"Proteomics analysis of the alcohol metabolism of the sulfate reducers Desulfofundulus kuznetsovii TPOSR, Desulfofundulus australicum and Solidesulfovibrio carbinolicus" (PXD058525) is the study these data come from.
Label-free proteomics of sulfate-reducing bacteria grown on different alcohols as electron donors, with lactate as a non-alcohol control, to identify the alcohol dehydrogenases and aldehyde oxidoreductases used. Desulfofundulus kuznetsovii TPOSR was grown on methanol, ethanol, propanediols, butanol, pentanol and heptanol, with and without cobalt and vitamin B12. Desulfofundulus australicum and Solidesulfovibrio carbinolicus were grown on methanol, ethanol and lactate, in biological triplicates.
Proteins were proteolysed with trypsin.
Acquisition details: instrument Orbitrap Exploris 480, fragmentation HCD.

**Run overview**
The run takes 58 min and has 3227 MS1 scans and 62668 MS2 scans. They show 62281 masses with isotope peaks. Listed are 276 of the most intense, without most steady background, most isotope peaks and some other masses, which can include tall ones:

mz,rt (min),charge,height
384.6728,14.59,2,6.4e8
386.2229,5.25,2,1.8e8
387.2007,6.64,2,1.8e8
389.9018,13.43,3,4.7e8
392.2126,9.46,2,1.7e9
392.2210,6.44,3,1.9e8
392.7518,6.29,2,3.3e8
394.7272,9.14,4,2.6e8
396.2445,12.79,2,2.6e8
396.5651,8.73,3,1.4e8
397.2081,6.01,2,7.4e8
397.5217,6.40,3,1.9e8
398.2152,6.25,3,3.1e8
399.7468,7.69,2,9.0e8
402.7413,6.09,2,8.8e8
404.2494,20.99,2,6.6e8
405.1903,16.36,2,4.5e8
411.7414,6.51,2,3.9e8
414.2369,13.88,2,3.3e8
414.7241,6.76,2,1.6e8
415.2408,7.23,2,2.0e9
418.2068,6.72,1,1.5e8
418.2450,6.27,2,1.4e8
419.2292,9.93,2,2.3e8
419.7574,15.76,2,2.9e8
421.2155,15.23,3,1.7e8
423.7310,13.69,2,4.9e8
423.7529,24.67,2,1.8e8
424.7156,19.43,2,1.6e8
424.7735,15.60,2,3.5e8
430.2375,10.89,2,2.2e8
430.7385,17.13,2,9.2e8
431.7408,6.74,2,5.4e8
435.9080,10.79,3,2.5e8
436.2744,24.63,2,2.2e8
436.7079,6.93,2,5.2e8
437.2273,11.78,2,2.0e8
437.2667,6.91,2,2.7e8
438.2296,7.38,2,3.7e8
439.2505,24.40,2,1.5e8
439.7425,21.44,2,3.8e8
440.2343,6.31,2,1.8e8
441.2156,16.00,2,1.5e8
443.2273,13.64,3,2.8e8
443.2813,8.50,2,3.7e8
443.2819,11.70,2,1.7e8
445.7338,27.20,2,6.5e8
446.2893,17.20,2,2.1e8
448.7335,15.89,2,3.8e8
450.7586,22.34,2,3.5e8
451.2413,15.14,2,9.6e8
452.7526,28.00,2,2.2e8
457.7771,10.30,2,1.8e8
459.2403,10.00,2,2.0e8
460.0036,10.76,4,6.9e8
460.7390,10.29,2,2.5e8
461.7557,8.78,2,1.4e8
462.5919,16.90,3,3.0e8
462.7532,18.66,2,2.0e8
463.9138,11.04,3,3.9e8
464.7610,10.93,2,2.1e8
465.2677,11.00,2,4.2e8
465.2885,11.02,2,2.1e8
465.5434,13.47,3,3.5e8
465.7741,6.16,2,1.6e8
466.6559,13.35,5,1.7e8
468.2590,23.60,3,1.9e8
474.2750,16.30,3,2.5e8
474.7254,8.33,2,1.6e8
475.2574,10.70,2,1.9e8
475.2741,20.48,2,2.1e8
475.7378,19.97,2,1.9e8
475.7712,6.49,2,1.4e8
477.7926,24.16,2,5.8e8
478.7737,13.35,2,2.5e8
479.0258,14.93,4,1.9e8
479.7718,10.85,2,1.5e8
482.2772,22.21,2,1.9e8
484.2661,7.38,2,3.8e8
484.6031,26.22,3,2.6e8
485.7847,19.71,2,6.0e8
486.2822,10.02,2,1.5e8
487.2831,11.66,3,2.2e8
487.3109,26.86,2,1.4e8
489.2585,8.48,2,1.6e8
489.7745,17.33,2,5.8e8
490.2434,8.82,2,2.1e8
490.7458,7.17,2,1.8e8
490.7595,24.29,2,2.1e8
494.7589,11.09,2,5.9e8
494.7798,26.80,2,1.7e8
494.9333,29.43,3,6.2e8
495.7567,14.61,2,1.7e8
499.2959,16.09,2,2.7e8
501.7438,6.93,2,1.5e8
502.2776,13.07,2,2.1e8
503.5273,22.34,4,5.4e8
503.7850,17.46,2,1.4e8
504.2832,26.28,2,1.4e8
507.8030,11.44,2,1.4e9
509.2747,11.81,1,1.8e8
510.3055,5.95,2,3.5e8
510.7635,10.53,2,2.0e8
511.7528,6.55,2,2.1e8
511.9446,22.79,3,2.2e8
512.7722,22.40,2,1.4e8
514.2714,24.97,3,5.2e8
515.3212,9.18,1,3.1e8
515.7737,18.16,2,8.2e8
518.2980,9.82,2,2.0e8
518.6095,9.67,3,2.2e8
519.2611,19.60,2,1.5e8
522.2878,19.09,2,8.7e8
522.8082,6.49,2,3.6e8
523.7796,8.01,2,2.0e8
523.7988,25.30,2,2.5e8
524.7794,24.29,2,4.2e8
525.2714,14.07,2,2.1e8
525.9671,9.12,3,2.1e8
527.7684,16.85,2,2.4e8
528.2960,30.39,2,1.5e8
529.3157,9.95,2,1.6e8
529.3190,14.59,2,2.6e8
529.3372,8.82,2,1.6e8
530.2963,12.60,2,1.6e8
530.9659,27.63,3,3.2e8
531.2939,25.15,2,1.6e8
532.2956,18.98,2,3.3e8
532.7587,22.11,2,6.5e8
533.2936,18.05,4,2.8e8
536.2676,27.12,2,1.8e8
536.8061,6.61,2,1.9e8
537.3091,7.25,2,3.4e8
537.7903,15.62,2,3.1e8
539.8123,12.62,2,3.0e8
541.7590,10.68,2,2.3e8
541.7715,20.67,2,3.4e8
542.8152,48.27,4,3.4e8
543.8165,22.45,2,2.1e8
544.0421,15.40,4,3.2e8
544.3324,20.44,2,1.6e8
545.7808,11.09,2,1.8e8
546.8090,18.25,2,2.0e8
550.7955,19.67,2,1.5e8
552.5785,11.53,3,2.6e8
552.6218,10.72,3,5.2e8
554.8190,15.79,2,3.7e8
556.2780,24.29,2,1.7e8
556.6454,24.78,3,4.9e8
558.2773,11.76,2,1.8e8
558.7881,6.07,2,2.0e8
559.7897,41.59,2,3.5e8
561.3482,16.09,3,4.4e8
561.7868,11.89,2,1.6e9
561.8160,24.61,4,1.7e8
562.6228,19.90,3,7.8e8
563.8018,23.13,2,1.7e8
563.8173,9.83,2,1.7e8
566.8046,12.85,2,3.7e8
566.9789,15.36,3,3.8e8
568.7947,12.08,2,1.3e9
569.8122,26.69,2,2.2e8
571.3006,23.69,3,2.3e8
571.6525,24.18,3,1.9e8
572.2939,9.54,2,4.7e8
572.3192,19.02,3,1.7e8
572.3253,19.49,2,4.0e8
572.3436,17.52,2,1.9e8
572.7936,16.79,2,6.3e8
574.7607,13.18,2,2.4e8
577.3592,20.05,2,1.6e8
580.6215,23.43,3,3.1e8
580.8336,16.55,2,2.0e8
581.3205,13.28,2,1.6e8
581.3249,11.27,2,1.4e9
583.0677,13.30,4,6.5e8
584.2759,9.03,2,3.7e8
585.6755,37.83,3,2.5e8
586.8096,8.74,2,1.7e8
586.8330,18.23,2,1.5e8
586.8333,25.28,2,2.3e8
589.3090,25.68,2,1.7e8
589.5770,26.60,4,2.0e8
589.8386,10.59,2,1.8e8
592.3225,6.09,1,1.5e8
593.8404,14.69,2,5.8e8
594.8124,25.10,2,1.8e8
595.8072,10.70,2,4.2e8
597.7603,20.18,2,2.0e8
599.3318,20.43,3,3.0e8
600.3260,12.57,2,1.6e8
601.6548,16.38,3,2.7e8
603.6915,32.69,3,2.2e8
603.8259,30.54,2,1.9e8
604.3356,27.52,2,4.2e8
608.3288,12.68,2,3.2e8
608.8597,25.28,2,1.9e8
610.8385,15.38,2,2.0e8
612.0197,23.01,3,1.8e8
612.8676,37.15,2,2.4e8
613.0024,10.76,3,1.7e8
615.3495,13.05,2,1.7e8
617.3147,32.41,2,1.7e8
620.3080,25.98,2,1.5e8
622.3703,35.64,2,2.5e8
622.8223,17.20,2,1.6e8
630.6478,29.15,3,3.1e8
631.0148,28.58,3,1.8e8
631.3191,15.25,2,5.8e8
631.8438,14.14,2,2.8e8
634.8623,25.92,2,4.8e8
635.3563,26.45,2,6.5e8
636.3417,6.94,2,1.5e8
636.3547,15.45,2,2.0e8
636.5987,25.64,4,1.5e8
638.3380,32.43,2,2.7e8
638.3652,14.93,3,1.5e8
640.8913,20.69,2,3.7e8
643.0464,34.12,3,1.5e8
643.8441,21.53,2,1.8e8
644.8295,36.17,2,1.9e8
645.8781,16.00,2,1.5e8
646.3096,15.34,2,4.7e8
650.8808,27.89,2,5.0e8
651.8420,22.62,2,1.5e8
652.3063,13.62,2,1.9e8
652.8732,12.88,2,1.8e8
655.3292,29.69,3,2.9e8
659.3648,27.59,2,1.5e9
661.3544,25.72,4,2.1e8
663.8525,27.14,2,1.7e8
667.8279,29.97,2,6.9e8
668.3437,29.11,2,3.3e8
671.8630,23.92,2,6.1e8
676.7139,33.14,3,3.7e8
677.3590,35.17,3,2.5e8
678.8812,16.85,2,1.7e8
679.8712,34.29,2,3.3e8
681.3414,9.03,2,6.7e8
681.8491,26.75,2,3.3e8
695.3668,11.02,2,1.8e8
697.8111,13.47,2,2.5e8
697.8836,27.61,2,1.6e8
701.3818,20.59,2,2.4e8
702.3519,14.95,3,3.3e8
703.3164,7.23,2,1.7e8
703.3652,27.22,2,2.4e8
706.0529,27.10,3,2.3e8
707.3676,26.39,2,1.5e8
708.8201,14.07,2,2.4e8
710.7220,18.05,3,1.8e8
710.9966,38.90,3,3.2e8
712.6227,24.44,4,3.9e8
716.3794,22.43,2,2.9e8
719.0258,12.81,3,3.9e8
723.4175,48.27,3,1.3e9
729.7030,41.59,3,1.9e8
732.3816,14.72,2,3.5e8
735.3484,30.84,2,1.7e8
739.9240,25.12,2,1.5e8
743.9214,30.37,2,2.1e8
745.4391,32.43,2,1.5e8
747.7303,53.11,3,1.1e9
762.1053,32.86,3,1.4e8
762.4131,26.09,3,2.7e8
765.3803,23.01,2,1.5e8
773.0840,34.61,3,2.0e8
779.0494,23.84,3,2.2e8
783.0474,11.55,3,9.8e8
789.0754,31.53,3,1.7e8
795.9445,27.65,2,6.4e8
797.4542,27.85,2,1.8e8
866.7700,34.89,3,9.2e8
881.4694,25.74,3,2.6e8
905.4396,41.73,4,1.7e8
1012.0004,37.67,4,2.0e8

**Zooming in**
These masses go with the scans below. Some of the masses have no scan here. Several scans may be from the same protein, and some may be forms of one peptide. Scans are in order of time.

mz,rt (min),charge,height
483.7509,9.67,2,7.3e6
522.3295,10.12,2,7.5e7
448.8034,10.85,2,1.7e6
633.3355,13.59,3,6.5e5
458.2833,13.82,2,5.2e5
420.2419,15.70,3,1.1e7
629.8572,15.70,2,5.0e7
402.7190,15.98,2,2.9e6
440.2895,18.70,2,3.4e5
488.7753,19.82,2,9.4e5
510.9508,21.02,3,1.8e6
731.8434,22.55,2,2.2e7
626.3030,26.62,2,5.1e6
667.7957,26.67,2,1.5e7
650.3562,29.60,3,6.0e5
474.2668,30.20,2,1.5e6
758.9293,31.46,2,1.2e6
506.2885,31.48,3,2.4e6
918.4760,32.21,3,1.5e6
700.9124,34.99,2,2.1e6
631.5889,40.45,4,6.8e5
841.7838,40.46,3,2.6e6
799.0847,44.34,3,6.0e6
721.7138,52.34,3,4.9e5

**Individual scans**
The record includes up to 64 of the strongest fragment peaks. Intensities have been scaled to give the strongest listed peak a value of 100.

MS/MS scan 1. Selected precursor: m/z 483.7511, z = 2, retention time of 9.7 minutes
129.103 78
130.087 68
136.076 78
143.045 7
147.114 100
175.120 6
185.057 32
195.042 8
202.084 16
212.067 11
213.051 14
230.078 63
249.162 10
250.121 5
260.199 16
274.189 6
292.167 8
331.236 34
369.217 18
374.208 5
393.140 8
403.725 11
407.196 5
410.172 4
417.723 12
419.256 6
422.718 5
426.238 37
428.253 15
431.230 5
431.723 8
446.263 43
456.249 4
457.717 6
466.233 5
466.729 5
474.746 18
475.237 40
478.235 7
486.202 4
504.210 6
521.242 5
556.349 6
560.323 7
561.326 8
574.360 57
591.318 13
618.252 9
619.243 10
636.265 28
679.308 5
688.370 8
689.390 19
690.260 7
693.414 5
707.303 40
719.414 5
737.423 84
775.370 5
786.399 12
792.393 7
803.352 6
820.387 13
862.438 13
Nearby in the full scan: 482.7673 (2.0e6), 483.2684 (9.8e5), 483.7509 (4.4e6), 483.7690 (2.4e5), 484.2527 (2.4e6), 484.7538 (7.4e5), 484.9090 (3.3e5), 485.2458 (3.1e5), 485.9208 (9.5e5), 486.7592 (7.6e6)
Rank 1: DNYKDALK, probability 99%
Fragment matches: 147.114 is y_1+; 737.423 is y_6+; 136.076 is immonium Y; 129.103 is y_1-H2O+; 130.087 is y_1-NH3+; 230.078 is b_2+; 574.360 is y_5+; 446.263 is y_4+; 707.303 is b_6+; 475.237 is precursor-NH3++; 426.238 is y_7++; 331.236 is y_3+; 636.265 is b_5+; 369.217 is y_6++; 474.746 is precursor-H2O++; 202.084 is a_2+; 260.199 is y_2+; 428.253 is y_4-H2O+; 213.051 is b_2-NH3+; 820.387 is b_7+; 417.723 is y_7-NH3++; 212.067 is b_2-H2O+; 619.243 is b_5-NH3+; 618.252 is b_5-H2O+; 393.140 is b_3+; 292.167 is int. YK; 792.393 is a_7+; 478.235 is int. YKDA; 504.210 is b_4-NH3+; 556.349 is y_5-H2O+; 521.242 is b_4+; 679.308 is a_6+; 719.414 is y_6-H2O+; 407.196 is int. YKD

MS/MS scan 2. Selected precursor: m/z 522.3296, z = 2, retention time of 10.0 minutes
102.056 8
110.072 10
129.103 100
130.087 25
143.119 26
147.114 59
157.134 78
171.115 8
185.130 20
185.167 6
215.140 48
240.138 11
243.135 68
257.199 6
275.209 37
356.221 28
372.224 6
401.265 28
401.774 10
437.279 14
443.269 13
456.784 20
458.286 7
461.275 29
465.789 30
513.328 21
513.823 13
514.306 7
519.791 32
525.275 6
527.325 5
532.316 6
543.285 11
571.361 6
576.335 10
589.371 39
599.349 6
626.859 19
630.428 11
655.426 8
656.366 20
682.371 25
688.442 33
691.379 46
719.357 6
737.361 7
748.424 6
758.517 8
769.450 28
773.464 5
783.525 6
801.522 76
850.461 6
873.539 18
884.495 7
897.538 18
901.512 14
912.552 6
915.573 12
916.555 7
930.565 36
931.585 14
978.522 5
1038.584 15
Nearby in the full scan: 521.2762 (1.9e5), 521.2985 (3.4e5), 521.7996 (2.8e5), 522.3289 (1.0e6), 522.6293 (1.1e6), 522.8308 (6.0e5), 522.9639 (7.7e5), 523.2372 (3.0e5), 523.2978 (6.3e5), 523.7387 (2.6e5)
Rank 1: GLDKEILKK, probability 70%; else LGDKEILKK, probability 25%
Two adjacent residues could be the other way round.
Fragment matches (best match): 129.103 is y_1-H2O+; 147.114 is y_1+; 275.209 is y_2+; 356.221 is int. EIL; 769.450 is b_7+; 143.119 is a_2+; 130.087 is y_1-NH3+; 513.328 is precursor-H2O++; 656.366 is b_6+; 873.539 is y_7+; 897.538 is b_8+; 437.279 is y_7++; 513.823 is precursor-NH3++; 543.285 is b_5+; 630.428 is y_5+; 171.115 is b_2+; 102.056 is immonium E; 758.517 is y_6+; 257.199 is y_2-H2O+; 525.275 is b_5-H2O+

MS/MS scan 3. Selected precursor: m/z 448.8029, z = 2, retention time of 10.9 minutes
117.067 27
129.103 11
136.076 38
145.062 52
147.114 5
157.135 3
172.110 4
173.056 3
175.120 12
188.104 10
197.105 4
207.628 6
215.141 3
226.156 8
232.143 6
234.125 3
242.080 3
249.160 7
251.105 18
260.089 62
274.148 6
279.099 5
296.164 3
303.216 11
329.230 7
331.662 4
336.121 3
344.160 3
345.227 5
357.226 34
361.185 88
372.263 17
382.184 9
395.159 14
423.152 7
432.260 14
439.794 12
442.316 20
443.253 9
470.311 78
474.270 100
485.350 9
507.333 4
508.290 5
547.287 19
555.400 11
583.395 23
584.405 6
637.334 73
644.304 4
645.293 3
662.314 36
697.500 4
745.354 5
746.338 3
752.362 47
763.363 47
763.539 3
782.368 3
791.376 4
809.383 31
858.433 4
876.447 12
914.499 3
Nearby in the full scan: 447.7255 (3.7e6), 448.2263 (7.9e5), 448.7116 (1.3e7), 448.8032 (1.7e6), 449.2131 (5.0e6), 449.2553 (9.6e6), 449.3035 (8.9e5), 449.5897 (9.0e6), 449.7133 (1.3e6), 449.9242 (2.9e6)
Rank 1: QALVIPKK, probability 90%
Fragment matches: 372.263 is y_3+; 439.794 is precursor-H2O++; 129.103 is y_1-H2O+; 485.350 is y_4+; 147.114 is y_1+; 507.333 is b_5-H2O+; 697.500 is y_6+; 172.110 is a_2+; 296.164 is b_3-NH3+
Another precursor seems to contribute: SGDYIGRE (2+), giving 145.062 is b_2+; 260.089 is b_3+; 361.185 is y_3+; 423.152 is b_4+; 474.270 is y_4+; 637.334 is y_5+; 752.362 is y_6+; 809.383 is y_7+

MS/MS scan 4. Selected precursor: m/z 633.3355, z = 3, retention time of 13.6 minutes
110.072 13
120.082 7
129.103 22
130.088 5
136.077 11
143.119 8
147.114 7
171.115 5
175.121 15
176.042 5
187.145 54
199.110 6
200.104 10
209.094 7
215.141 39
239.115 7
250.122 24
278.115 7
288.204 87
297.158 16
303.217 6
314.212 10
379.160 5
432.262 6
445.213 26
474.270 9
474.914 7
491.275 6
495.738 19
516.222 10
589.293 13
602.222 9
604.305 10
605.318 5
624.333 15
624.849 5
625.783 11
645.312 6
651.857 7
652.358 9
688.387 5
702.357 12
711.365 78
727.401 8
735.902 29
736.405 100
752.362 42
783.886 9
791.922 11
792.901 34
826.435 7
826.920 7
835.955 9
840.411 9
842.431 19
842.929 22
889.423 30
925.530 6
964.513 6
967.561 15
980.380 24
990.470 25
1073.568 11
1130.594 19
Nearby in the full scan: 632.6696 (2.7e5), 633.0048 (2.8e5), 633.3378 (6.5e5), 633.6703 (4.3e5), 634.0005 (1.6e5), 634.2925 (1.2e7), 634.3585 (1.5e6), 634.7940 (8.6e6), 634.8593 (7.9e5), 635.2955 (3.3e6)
Rank 1: TLVYPGHGPATTVGDEKR, probability 99%
Fragment matches: 711.365 is y_14++; 187.145 is a_2+; 215.141 is b_2+; 792.901 is y_15++; 842.929 is y_16++ isotope; 1130.594 is y_11+; 842.431 is y_16++; 175.121 is y_1+; 110.072 is immonium H; 702.357 is y_14-H2O++; 136.077 is immonium Y; 1073.568 is y_10+; 314.212 is b_3+; 604.305 is y_5+; 783.886 is y_15-H2O++; 303.217 is y_2+; 432.262 is y_3+
Another precursor seems to contribute: NYTHYDADIR (2+), giving 278.115 is b_2+; 288.204 is y_2+; 474.270 is y_4+; 516.222 is b_4+; 752.362 is y_6+; 889.423 is y_7+; 980.380 is b_8+; 990.470 is y_8+

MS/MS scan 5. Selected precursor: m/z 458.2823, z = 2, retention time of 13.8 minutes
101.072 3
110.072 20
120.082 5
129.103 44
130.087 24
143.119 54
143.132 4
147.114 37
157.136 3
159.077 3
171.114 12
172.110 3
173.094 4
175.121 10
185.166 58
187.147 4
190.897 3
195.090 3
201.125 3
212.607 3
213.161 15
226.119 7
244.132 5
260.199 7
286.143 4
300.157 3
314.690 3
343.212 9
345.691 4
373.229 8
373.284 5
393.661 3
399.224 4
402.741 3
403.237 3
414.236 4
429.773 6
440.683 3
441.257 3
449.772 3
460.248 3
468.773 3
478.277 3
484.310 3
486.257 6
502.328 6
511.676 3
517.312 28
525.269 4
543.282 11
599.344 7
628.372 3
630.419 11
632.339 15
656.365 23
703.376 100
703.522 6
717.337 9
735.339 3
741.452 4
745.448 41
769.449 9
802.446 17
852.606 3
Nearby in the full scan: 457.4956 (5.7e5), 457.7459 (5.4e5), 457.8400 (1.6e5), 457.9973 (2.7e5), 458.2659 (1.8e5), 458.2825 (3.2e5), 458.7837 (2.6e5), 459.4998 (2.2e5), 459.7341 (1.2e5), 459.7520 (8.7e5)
Rank 1: GLDKEILK, probability 99%
Fragment matches: 143.119 is a_2+; 129.103 is y_1-H2O+; 745.448 is y_6+; 147.114 is y_1+; 130.087 is y_1-NH3+; 656.365 is b_6+; 171.114 is b_2+; 543.282 is b_5+; 630.419 is y_5+; 769.449 is b_7+; 373.229 is y_6++; 260.199 is y_2+; 486.257 is int. LDKE; 429.773 is y_7++; 502.328 is y_4+; 373.284 is y_3+; 286.143 is b_3+; 741.452 is a_7+; 525.269 is b_5-H2O+; 414.236 is b_4+; 628.372 is a_6+; 449.772 is precursor-NH3++; 484.310 is y_4-H2O+

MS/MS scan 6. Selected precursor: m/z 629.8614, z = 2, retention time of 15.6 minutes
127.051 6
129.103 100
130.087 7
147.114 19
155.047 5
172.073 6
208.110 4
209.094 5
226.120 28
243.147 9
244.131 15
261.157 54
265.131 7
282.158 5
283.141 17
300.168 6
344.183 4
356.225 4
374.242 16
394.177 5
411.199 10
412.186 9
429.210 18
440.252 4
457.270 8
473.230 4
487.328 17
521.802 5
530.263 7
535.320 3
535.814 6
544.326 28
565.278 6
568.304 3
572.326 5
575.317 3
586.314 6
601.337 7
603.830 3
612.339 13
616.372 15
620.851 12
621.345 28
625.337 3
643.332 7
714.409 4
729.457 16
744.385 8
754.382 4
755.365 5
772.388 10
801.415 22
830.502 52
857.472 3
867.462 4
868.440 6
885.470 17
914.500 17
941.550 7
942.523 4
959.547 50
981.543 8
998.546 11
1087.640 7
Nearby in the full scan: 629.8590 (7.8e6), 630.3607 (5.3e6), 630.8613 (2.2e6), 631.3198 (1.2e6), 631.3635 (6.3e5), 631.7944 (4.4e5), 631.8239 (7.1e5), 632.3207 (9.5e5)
Rank 1: GNKETLELINK, probability 90%
Fragment matches: 129.103 is y_1-H2O+; 261.157 is y_2+; 830.502 is y_7+; 959.547 is y_8+; 544.326 is y_9++; 621.345 is precursor-NH3++; 147.114 is y_1+; 429.210 is b_4+; 283.141 is b_3-NH3+; 885.470 is b_8+; 487.328 is y_4+; 729.457 is y_6+; 374.242 is y_3+; 616.372 is y_5+; 244.131 is y_2-NH3+; 620.851 is precursor-H2O++; 998.546 is b_9+; 411.199 is b_4-H2O+; 772.388 is b_7+; 412.186 is b_4-NH3+; 243.147 is y_2-H2O+; 457.270 is int. TLEL; 981.543 is b_9-NH3+; 130.087 is y_1-NH3+; 1087.640 is y_9+; 530.263 is b_5+; 172.073 is b_2+; 868.440 is b_8-NH3+; 535.814 is y_9-NH3++; 300.168 is b_3+; 282.158 is b_3-H2O+; 755.365 is b_7-NH3+; 155.047 is b_2-NH3+; 942.523 is y_8-NH3+; 473.230 is int. ETLE; 356.225 is y_6-H2O++; 344.183 is int. ETL; 867.462 is b_8-H2O+; 754.382 is b_7-H2O+; 535.320 is y_9-H2O++; 857.472 is a_8+; 625.337 is b_6-H2O+

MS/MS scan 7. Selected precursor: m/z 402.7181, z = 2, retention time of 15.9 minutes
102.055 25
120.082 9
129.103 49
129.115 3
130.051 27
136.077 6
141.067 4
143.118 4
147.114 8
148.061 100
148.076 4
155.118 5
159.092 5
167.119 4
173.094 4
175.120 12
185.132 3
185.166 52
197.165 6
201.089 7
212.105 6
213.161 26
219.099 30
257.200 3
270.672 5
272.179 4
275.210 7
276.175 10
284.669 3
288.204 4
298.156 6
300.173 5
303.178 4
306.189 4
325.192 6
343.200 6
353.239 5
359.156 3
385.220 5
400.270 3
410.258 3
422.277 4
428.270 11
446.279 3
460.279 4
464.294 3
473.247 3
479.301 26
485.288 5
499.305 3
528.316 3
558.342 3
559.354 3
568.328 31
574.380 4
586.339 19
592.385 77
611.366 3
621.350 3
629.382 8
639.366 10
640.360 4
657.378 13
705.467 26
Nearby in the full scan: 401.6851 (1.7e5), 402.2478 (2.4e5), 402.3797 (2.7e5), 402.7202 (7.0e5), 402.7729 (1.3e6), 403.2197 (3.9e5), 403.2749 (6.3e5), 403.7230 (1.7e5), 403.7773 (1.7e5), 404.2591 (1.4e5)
Rank 1: KWLGTAE, probability 98%
Fragment matches: 148.061 is y_1+; 568.328 is b_5-H2O+; 219.099 is y_2+; 130.051 is y_1-H2O+; 102.055 is immonium E; 586.339 is b_5+; 657.378 is b_6+; 428.270 is b_3+; 639.366 is b_6-H2O+; 629.382 is a_6+; 201.089 is y_2-H2O+; 298.156 is b_2-NH3+; 343.200 is int. LGTA; 485.288 is b_4+; 159.092 is immonium W; 640.360 is b_6-NH3+; 558.342 is a_5+; 284.669 is b_5-H2O++; 359.156 is y_4-H2O+; 400.270 is a_3+; 410.258 is b_3-H2O+

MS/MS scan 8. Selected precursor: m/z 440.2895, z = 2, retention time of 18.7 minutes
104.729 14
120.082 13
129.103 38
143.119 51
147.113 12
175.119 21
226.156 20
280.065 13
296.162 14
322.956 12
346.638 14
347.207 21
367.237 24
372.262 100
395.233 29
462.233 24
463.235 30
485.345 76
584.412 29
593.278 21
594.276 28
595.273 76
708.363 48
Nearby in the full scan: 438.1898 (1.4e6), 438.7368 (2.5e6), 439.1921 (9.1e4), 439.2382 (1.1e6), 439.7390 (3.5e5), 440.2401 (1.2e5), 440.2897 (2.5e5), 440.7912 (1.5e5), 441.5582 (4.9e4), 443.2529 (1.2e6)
Compared with scan 3, the neutral mass is about 17.03 Da lighter. Shared peaks include scan 3's y_1+, y_3+ and y_4+.
Rank 1: (pyro)-QALVIPKK, probability 99%
Fragment matches: 372.262 is y_3+; 485.345 is y_4+; 129.103 is y_1-H2O+; 584.412 is y_5+; 395.233 is b_4+; 367.237 is b_7++; 296.162 is b_3+; 147.113 is y_1+

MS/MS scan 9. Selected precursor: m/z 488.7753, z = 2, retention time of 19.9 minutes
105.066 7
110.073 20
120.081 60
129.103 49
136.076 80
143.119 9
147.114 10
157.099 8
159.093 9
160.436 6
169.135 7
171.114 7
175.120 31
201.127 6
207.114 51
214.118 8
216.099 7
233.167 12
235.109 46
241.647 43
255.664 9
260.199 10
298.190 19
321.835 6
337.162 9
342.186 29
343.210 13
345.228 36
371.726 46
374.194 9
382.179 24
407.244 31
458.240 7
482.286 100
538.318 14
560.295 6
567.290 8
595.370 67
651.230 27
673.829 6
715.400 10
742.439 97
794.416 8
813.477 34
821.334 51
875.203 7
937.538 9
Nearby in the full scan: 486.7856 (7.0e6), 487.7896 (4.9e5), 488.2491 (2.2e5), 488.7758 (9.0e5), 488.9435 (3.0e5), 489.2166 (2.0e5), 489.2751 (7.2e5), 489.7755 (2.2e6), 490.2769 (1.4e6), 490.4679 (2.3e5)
Rank 1: YAFLHAVR, probability 99%
Fragment matches: 482.286 is y_4+; 742.439 is y_6+; 136.076 is immonium Y; 595.370 is y_5+; 120.081 is immonium F; 207.114 is a_2+; 235.109 is b_2+; 371.726 is y_6++; 241.647 is y_4++; 345.228 is y_3+; 813.477 is y_7+; 407.244 is y_7++; 175.120 is y_1+; 382.179 is b_3+; 110.073 is immonium H; 298.190 is y_5++; 143.119 is int. AV-CO; 171.114 is int. AV

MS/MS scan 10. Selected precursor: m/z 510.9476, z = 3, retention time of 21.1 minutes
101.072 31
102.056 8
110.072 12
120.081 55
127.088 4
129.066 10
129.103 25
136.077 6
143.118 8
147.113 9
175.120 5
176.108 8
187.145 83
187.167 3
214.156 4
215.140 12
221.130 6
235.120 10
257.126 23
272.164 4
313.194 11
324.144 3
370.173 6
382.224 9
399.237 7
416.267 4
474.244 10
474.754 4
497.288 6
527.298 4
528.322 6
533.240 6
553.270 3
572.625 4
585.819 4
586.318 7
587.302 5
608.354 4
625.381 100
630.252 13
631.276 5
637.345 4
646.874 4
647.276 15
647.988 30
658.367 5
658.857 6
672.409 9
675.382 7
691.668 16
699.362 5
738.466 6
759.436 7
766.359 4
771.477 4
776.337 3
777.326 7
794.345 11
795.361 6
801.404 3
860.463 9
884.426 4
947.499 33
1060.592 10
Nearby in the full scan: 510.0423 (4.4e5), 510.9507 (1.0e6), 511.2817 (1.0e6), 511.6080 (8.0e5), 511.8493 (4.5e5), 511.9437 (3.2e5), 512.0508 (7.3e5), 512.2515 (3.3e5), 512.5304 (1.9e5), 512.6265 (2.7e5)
Rank 1: TLGAQISTTGHFAVK, probability 90%
Fragment matches: 187.145 is a_2+; 120.081 is immonium F; 947.499 is y_9+; 101.072 is immonium Q; 129.103 is y_1-H2O+; 257.126 is int. GAQ; 215.140 is b_2+; 110.072 is immonium H; 1060.592 is y_10+; 474.244 is y_9++; 147.113 is y_1+; 860.463 is y_8+; 586.318 is y_11-NH3++; 658.857 is y_13++; 658.367 is y_6+; 585.819 is y_11-H2O++; 272.164 is b_3+

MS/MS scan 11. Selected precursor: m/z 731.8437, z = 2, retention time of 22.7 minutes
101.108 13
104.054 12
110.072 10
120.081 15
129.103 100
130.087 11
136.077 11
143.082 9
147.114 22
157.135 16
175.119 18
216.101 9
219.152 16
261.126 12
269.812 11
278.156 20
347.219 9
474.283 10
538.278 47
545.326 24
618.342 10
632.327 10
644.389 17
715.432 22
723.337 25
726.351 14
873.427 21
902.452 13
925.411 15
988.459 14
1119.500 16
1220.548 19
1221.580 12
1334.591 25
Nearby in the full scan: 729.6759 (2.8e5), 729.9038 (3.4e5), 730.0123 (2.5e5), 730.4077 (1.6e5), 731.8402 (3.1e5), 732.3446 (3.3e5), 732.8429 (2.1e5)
Rank 1: KNTMDFSTPYMK, probability 99%
Fragment matches: 129.103 is y_1-H2O+; 538.278 is y_4+; 1334.591 is y_11+; 723.337 is precursor-NH3++; 147.114 is y_1+; 873.427 is y_7+; 278.156 is y_2+; 1220.548 is y_10+; 1119.500 is y_9+; 120.081 is immonium F; 925.411 is b_8+; 988.459 is y_8+; 726.351 is y_6+; 101.108 is a_1+; 261.126 is y_2-NH3+; 104.054 is immonium M; 130.087 is y_1-NH3+; 136.077 is immonium Y; 216.101 is int. NT

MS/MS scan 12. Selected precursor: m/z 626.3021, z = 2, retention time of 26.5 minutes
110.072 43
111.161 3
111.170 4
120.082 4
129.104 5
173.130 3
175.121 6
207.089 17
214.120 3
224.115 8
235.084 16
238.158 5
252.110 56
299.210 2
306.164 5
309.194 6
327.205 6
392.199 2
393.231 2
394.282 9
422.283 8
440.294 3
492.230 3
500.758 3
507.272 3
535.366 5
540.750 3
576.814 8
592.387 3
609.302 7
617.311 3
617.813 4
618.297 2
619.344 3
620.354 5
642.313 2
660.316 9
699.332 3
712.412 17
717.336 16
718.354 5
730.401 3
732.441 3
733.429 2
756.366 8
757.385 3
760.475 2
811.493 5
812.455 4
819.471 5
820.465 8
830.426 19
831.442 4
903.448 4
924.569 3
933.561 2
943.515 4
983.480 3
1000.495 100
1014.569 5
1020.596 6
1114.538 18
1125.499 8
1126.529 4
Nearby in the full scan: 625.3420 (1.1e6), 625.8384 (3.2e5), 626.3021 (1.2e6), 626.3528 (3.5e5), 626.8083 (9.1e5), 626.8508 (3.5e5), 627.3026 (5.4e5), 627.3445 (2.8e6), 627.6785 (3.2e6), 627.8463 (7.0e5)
Rank 1: HNPFFSEFAR, probability 99%
Fragment matches: 1000.495 is y_8+; 252.110 is b_2+; 110.072 is immonium H; 1114.538 is y_9+; 235.084 is b_2-NH3+; 224.115 is a_2+; 756.366 is y_6+; 609.302 is y_5+; 175.121 is y_1+; 120.082 is immonium F; 903.448 is y_7+; 983.480 is y_8-NH3+; 492.230 is y_8-NH3++; 500.758 is y_8++; 392.199 is int. PFF; 393.231 is y_3+

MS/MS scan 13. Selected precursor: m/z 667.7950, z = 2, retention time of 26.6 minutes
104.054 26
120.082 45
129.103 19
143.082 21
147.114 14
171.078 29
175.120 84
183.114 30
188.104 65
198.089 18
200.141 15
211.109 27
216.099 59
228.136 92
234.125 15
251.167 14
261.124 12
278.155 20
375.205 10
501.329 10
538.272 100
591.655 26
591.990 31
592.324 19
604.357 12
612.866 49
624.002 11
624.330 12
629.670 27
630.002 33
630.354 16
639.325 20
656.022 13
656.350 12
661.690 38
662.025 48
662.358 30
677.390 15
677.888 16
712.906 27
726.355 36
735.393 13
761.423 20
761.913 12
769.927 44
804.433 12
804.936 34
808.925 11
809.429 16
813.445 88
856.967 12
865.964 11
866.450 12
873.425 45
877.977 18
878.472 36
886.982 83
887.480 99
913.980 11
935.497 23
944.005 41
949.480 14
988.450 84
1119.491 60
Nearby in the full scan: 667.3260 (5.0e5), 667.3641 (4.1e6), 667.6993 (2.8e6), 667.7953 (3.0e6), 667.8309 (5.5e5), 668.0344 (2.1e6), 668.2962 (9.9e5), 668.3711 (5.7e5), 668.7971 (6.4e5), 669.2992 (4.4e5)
Against scan 11, the neutral mass is about 128.10 Da lighter. Shared peaks include that scan's y_1+, y_2+, y_4+, y_6+, y_7+, y_8+ and y_9+.
Rank 1: NTMDFSTPYMK, probability 99%
Fragment matches: 538.272 is y_4+; 988.450 is y_8+; 188.104 is a_2+; 1119.491 is y_9+; 216.099 is b_2+; 120.082 is immonium F; 873.425 is y_7+; 726.355 is y_6+; 104.054 is immonium M; 278.155 is y_2+; 639.325 is y_5+; 129.103 is y_1-H2O+; 198.089 is b_2-H2O+; 147.114 is y_1+

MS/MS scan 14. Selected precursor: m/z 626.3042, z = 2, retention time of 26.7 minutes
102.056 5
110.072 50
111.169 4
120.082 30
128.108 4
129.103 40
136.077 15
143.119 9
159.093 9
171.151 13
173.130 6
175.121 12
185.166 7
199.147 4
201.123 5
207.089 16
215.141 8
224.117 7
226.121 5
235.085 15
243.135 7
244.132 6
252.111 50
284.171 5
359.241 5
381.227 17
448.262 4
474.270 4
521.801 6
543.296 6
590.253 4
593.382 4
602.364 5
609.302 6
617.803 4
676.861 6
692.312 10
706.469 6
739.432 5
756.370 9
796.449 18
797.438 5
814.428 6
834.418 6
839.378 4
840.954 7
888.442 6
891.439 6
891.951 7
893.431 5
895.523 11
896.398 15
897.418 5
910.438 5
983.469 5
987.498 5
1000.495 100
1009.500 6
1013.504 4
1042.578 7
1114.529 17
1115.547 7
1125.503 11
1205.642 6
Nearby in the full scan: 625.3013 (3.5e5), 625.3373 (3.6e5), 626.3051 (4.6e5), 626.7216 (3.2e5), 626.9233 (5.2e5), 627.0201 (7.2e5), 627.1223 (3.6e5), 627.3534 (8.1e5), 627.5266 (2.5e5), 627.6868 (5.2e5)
Same precursor as scan 12 and at about the same time. Shared peaks include that scan's b_2+, y_1+, y_5+, y_6+, y_8+ and y_9+.
Rank 1: HNPFFSEFAR, probability 98%
Fragment matches: 1000.495 is y_8+; 252.111 is b_2+; 110.072 is immonium H; 120.082 is immonium F; 1114.529 is y_9+; 235.085 is b_2-NH3+; 175.121 is y_1+; 756.370 is y_6+; 224.117 is a_2+; 609.302 is y_5+; 102.056 is immonium E; 983.469 is y_8-NH3+
Another precursor seems to contribute: VVESTDKEVWLVLPHK (3+), giving 199.147 is b_2+; 284.171 is y_2+; 381.227 is y_3+; 593.382 is y_5+; 706.469 is y_6+; 888.442 is b_8+; 987.498 is b_9+

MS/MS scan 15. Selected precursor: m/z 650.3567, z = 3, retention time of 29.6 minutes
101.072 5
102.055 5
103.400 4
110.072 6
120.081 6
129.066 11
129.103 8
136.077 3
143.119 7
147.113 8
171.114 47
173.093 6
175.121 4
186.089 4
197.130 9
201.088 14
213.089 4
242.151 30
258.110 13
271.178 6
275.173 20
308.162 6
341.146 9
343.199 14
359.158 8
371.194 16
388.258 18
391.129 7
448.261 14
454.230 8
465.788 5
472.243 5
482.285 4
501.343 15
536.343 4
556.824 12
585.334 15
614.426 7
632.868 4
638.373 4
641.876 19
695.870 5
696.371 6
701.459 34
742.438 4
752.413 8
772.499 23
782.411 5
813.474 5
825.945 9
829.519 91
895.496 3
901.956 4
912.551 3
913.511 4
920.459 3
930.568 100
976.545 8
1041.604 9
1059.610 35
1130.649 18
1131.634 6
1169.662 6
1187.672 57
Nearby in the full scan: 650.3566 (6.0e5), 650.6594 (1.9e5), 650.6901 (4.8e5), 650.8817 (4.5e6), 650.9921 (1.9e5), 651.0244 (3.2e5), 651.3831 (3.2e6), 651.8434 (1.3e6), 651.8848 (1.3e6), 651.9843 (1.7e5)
Relative to scan 9, the neutral mass is about 972.51 Da heavier. Recurring here: that scan's y_1+, y_4+, y_6+ and y_7+.
Rank 1: AGGLFIDNGKYAFLHAVR, probability 90%
Fragment matches: 129.066 is b_2+; 825.945 is y_14++; 752.413 is y_13++; 976.545 is y_8+; 696.371 is y_12++ isotope; 120.081 is immonium F; 110.072 is immonium H; 695.870 is y_12++; 813.474 is y_7+; 101.072 is a_2+; 186.089 is b_3+; 742.438 is y_6+; 482.285 is y_4+; 175.121 is y_1+; 136.077 is immonium Y
Another precursor seems to contribute: IGAETGASILLGAK (2+), giving 147.113 is y_1+; 171.114 is b_2+; 242.151 is b_3+; 275.173 is y_3+; 371.194 is b_4+; 388.258 is y_4+; 472.243 is b_5+; 501.343 is y_5+; 614.426 is y_6+; 701.459 is y_7+; 772.499 is y_8+; 829.519 is y_9+; 930.568 is y_10+; 1059.610 is y_11+; 1130.649 is y_12+; 1187.672 is y_13+

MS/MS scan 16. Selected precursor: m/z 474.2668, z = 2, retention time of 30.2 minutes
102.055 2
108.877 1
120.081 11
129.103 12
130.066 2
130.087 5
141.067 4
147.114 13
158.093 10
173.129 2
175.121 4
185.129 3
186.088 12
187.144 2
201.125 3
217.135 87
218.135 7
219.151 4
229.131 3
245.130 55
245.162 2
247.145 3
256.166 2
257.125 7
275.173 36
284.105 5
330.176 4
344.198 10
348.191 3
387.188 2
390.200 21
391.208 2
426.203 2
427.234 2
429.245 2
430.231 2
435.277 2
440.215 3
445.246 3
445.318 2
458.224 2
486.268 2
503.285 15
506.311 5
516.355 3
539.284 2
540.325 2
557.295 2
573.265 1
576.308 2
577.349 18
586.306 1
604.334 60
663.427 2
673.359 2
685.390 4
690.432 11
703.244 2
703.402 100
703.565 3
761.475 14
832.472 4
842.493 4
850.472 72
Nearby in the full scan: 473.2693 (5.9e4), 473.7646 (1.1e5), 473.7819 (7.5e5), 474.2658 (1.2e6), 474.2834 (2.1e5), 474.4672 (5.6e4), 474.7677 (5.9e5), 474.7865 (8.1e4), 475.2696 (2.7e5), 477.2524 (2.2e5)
Rank 1: FPVSELQK, probability 75%
Fragment matches: 703.402 is y_6+; 217.135 is a_2+; 604.334 is y_5+; 245.130 is b_2+; 275.173 is y_2+; 147.114 is y_1+; 129.103 is y_1-H2O+; 120.081 is immonium F; 344.198 is b_3+; 130.087 is y_1-NH3+; 685.390 is y_6-H2O+; 673.359 is b_6+; 102.055 is immonium E; 458.224 is int. SELQ
Another precursor seems to contribute: NAALAAIFR (2+), giving 175.121 is y_1+; 186.088 is b_2+; 257.125 is b_3+; 435.277 is y_3+; 506.311 is y_4+; 577.349 is y_5+; 690.432 is y_6+; 761.475 is y_7+

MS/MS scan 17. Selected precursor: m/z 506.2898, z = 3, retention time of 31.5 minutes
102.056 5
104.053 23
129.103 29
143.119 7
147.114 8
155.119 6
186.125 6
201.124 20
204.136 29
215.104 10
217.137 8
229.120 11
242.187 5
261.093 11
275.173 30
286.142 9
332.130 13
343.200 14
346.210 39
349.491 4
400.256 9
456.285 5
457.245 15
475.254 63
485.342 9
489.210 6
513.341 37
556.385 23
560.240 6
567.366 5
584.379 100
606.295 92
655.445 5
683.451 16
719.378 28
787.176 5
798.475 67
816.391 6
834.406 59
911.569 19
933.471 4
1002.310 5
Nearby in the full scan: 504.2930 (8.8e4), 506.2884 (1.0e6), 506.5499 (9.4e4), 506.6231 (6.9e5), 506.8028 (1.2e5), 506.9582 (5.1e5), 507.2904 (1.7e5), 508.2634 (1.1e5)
Rank 1: KITGLAVDLMEAAGK, probability 99%
Fragment matches: 584.379 is b_6+; 606.295 is y_6+; 798.475 is b_8+; 475.254 is y_5+; 834.406 is y_8+; 346.210 is y_4+; 513.341 is b_5+; 275.173 is y_3+; 129.103 is y_1-H2O+; 204.136 is y_2+; 719.378 is y_7+; 556.385 is a_6+; 104.053 is immonium M; 201.124 is int. DL-CO; 911.569 is b_9+; 683.451 is b_7+; 457.245 is y_5-H2O+; 343.200 is int. TGLA; 332.130 is int. MEA; 261.093 is int. ME; 229.120 is int. DL; 215.104 is int. VD; 286.142 is int. AVD; 400.256 is b_4+; 147.114 is y_1+; 816.391 is y_8-H2O+; 186.125 is y_2-H2O+; 242.187 is b_2+; 456.285 is b_9++; 102.056 is immonium E; 933.471 is y_9+

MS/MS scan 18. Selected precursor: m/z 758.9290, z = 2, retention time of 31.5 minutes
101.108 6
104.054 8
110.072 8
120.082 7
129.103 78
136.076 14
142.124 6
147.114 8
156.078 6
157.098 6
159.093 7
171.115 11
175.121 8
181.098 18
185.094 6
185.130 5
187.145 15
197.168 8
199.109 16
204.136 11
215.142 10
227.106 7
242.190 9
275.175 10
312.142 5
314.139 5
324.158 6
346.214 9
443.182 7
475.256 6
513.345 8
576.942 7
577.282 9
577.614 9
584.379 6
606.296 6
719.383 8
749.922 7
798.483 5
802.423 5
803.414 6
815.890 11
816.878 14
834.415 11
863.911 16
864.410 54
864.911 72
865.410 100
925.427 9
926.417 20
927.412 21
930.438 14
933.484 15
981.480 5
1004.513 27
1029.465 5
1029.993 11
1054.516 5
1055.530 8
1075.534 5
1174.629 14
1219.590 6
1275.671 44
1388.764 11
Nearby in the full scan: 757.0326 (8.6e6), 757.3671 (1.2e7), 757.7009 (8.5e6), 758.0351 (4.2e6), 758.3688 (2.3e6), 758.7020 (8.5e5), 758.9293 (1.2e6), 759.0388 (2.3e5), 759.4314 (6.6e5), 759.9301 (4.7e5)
Same neutral mass as scan 17, in a different charge state and at about the same time. Recurring here: that scan's y_2+, y_3+, y_4+, y_5+, y_6+, y_7+, y_8+ and y_9+.
Rank 1: KITGLAVDLMEAAGK, probability 99%
Fragment matches: 129.103 is y_1-H2O+; 1275.671 is y_13+; 1004.513 is y_10+; 933.484 is y_9+; 1174.629 is y_12+; 1388.764 is y_14+; 834.415 is y_8+; 204.136 is y_2+; 275.175 is y_3+; 346.214 is y_4+; 242.190 is b_2+; 147.114 is y_1+; 719.383 is y_7+; 104.054 is immonium M; 513.345 is b_5+; 749.922 is precursor-H2O++; 475.256 is y_5+; 101.108 is a_1+; 606.296 is y_6+; 584.379 is b_6+; 798.483 is b_8+

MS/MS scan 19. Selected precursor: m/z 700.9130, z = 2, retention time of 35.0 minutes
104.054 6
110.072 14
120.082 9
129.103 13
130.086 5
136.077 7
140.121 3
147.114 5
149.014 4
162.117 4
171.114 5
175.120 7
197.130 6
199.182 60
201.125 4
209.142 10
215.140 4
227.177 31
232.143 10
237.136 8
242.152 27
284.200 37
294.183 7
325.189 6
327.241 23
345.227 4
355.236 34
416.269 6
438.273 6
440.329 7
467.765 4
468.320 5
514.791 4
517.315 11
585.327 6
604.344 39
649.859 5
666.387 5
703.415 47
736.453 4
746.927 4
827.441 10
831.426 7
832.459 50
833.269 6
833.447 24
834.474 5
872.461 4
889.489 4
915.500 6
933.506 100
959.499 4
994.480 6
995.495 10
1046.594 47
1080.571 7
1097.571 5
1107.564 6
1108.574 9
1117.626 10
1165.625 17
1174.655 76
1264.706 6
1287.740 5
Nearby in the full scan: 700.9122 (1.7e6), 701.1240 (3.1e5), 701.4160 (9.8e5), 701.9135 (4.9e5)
Rank 1: LLGALTEVSTALGR, probability 99%
Fragment matches: 933.506 is y_9+; 1174.655 is y_12+; 199.182 is a_2+; 832.459 is y_8+; 1046.594 is y_10+; 703.415 is y_7+; 604.344 is y_6+; 284.200 is b_3+; 355.236 is b_4+; 227.177 is b_2+; 242.152 is int. LGA; 327.241 is a_4+; 517.315 is y_5+; 1117.626 is y_11+; 232.143 is y_2+; 175.120 is y_1+; 440.329 is a_5+; 915.500 is y_9-H2O+; 197.130 is int. LT-H2O; 416.269 is y_4+; 1287.740 is y_13+; 171.114 is int. LG; 468.320 is b_5+; 345.227 is y_3+; 215.140 is int. LT; 514.791 is y_10-H2O++

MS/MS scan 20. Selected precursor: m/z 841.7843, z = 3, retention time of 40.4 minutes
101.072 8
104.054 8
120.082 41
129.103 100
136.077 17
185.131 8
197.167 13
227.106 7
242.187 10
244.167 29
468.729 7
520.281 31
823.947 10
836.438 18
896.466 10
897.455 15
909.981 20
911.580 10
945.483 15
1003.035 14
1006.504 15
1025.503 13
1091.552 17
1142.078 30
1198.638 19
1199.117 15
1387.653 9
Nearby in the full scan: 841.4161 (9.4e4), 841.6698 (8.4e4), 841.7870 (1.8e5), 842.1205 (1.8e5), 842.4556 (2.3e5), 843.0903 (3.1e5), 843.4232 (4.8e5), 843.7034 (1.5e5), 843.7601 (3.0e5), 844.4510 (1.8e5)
Rank 1: KITGLAVDLMEAAGKEAGFTPEFK, probability 60%
Fragment matches: 129.103 is y_1-H2O+; 120.082 is immonium F; 520.281 is y_4+; 1025.503 is y_9+; 242.187 is b_2+; 896.466 is y_8+; 104.054 is immonium M

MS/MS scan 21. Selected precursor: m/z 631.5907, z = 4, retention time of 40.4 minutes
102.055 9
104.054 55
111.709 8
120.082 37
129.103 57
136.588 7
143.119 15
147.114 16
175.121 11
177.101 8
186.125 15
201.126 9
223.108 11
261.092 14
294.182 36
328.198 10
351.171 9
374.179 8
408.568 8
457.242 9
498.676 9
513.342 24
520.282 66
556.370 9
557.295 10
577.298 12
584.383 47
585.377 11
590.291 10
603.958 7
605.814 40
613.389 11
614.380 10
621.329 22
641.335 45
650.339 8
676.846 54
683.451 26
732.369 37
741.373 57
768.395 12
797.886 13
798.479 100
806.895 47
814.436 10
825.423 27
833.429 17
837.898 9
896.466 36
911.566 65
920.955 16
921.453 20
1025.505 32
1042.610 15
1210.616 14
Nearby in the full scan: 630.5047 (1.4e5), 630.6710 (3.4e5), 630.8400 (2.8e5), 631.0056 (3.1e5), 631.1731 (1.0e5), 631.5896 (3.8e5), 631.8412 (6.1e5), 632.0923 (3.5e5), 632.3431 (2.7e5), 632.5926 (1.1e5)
Against scan 17, this peptide measures about 1006.49 Da heavier. The peaks in common include that scan's b_5+, b_6+, b_7+, b_8+, b_9+ and y_1+. Moved by the same mass: scan 17's y_2+ to 1210.616 (y_11+ here).
Rank 1: KITGLAVDLMEAAGKEAGFTPEFK, probability 99%
Fragment matches: 798.479 is b_8+; 520.282 is y_4+; 911.566 is b_9+; 129.103 is y_1-H2O+; 741.373 is y_14++; 104.054 is immonium M; 676.846 is y_13++; 806.895 is y_15++; 584.383 is b_6+; 641.335 is y_12++; 605.814 is y_11++; 120.082 is immonium F; 732.369 is y_14-H2O++; 294.182 is y_2+; 896.466 is y_8+; 1025.505 is y_9+; 825.423 is y_7+; 683.451 is b_7+; 513.342 is b_5+; 621.329 is y_5+; 921.453 is y_17++ isotope; 147.114 is y_1+; 920.955 is y_17++; 1042.610 is b_10+; 186.125 is int. GK; 261.092 is int. ME; 1210.616 is y_11+; 797.886 is y_15-H2O++; 577.298 is y_10++; 768.395 is y_6+; 814.436 is b_16++; 328.198 is int. AAGK; 102.055 is immonium E; 374.179 is int. LME

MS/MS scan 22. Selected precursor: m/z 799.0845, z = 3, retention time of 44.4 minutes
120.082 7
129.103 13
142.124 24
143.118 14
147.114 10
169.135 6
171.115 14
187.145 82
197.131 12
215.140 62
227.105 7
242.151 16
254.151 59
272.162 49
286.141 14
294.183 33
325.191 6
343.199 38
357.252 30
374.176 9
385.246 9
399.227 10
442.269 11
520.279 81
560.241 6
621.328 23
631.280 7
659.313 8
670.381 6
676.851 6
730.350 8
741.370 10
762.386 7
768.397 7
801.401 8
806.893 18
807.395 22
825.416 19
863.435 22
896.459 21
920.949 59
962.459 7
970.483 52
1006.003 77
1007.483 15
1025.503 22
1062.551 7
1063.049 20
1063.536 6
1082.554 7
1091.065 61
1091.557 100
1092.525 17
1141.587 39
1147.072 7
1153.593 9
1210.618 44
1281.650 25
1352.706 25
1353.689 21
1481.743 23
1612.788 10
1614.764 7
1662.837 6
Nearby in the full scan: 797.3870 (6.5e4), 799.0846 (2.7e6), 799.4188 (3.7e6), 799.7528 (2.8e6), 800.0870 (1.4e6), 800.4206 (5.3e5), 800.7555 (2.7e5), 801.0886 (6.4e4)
Compared with scan 21, the neutral mass is about 128.10 Da lighter. Shared peaks include that scan's y_7+, y_8+, y_9+, y_11+, y_13++, y_14++, y_15++ and y_17++. Shifted by that mass: scan 21's b_5+ to 385.246 (b_4+ here), b_8+ to 670.381 (b_7+ here).
Rank 1: ITGLAVDLMEAAGKEAGFTPEFK, probability 99%
Fragment matches: 187.145 is a_2+; 520.279 is y_4+; 1006.003 is y_19++; 215.140 is b_2+; 1091.065 is y_21++; 920.949 is y_17++; 254.151 is b_3-H2O+; 970.483 is y_18++; 272.162 is b_3+; 1210.618 is y_11+; 1141.587 is y_22++; 343.199 is int. TGLA; 294.183 is y_2+; 357.252 is a_4+; 1281.650 is y_12+; 1481.743 is y_14+; 621.328 is y_5+; 1025.503 is y_9+; 863.435 is y_16++; 807.395 is y_15++ isotope; 896.459 is y_8+; 825.416 is y_7+; 806.893 is y_15++; 242.151 is int. GLA; 1007.483 is y_9-H2O+; 171.115 is int. GL; 286.141 is int. AVD; 143.118 is int. GL-CO; 129.103 is y_1-H2O+; 197.131 is b_2-H2O+; 741.370 is y_14++; 147.114 is y_1+; 399.227 is int. LAVD; 1612.788 is y_15+; 1153.593 is y_10+; 385.246 is b_4+; 374.176 is int. LME; 227.105 is int. PE; 1062.551 is y_20++; 768.397 is y_6+; 120.082 is immonium F; 676.851 is y_13++; 670.381 is b_7+

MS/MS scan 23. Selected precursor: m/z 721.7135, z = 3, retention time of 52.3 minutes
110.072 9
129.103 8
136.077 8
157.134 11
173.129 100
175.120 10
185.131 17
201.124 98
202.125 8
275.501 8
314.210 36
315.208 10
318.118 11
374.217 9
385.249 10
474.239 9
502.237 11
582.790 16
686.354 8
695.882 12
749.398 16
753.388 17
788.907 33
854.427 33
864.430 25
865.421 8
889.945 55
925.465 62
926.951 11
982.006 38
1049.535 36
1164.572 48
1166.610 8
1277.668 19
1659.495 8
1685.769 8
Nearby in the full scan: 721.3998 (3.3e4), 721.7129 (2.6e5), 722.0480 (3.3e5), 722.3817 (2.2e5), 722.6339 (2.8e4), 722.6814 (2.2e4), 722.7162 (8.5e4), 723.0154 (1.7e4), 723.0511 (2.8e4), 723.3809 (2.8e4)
Rank 1: SLLAAMADLLDGKDDFIQAR, probability 99%
Fragment matches: 173.129 is a_2+; 201.124 is b_2+; 925.465 is y_17++; 889.945 is y_16++; 1164.572 is y_10+; 982.006 is y_18++; 314.210 is b_3+; 1049.535 is y_9+; 788.907 is y_14++; 854.427 is y_15++; 864.430 is y_7+; 753.388 is y_13++; 185.131 is int. LA; 582.790 is y_10++; 749.398 is y_6+; 157.134 is int. LA-CO; 385.249 is b_4+; 175.120 is y_1+; 374.217 is y_3+

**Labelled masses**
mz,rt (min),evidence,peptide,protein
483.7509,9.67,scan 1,DNYKDALK,Basic amino acid ABC transporter substrate-binding protein (A0A4P6HIG6)
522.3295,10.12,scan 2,GLDKEILKK (uncertain),"Basic amino acid ABC transporter substrate-binding protein (A0A4P6HIG6), if the peptide is right"
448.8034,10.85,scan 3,QALVIPKK,Basic amino acid ABC transporter substrate-binding protein (A0A4P6HIG6)
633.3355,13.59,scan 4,TLVYPGHGPATTVGDEKR,MBL fold metallo-hydrolase (A0A4P6HI55)
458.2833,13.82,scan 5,GLDKEILK,Basic amino acid ABC transporter substrate-binding protein (A0A4P6HIG6)
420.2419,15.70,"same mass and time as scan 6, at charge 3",GNKETLELINK,Basic amino acid ABC transporter substrate-binding protein (A0A4P6HIG6)
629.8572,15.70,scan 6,GNKETLELINK,Basic amino acid ABC transporter substrate-binding protein (A0A4P6HIG6)
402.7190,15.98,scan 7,KWLGTAE,Basic amino acid ABC transporter substrate-binding protein (A0A4P6HIG6)
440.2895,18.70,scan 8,(pyro)-QALVIPKK,Basic amino acid ABC transporter substrate-binding protein (A0A4P6HIG6)
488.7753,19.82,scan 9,YAFLHAVR,CDP-glycerol--poly(Glycerophosphate) glycerophosphotransferase (A0A4P6HSG8)
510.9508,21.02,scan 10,TLGAQISTTGHFAVK,Basic amino acid ABC transporter substrate-binding protein (A0A4P6HIG6)
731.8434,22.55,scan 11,KNTMDFSTPYMK,Basic amino acid ABC transporter substrate-binding protein (A0A4P6HIG6)
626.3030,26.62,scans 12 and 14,HNPFFSEFAR,MBL fold metallo-hydrolase (A0A4P6HI55)
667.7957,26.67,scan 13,NTMDFSTPYMK,Basic amino acid ABC transporter substrate-binding protein (A0A4P6HIG6)
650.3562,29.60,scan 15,AGGLFIDNGKYAFLHAVR,CDP-glycerol--poly(Glycerophosphate) glycerophosphotransferase (A0A4P6HSG8)
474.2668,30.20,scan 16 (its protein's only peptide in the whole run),FPVSELQK (uncertain),"SEC-C motif-containing protein (A0A1M6IWI1), if the peptide is right (rests on one peptide)"
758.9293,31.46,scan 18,KITGLAVDLMEAAGK,Basic amino acid ABC transporter substrate-binding protein (A0A4P6HIG6)
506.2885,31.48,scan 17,KITGLAVDLMEAAGK,Basic amino acid ABC transporter substrate-binding protein (A0A4P6HIG6)
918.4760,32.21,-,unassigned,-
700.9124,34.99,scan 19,LLGALTEVSTALGR,CDP-glycerol--poly(Glycerophosphate) glycerophosphotransferase (A0A4P6HSG8)
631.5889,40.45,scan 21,KITGLAVDLMEAAGKEAGFTPEFK,Basic amino acid ABC transporter substrate-binding protein (A0A4P6HIG6)
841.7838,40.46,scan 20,KITGLAVDLMEAAGKEAGFTPEFK (uncertain),"Basic amino acid ABC transporter substrate-binding protein (A0A4P6HIG6), if the peptide is right"
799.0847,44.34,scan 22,ITGLAVDLMEAAGKEAGFTPEFK,Basic amino acid ABC transporter substrate-binding protein (A0A4P6HIG6)
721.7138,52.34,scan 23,SLLAAMADLLDGKDDFIQAR,CDP-glycerol--poly(Glycerophosphate) glycerophosphotransferase (A0A4P6HSG8)

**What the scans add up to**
- Scans 1, 3, 5, 6, 7, 8, 10, 11, 13, 17, 18, 21 and 22: 11 peptides of Basic amino acid ABC transporter substrate-binding protein (C3Y92_06705, A0A4P6HIG6, Solidesulfovibrio carbinolicus). These scans cover residues 43-66, 96-107, 110-117, 130-144, 187-194, 213-223 and 232-246 of its 246 residues. Scans 2 and 20 may belong here too.
- Scans 4, 12 and 14: 2 peptides of MBL fold metallo-hydrolase (C3Y92_04200, A0A4P6HI55, Solidesulfovibrio carbinolicus). These scans cover residues 181-208 of its 208 residues.
- Scans 9, 15, 19 and 23: 4 peptides of CDP-glycerol--poly(Glycerophosphate) glycerophosphotransferase (C3Y92_20500, A0A4P6HSG8, Solidesulfovibrio carbinolicus). These scans cover residues 31-48, 345-364 and 383-396 of its 408 residues.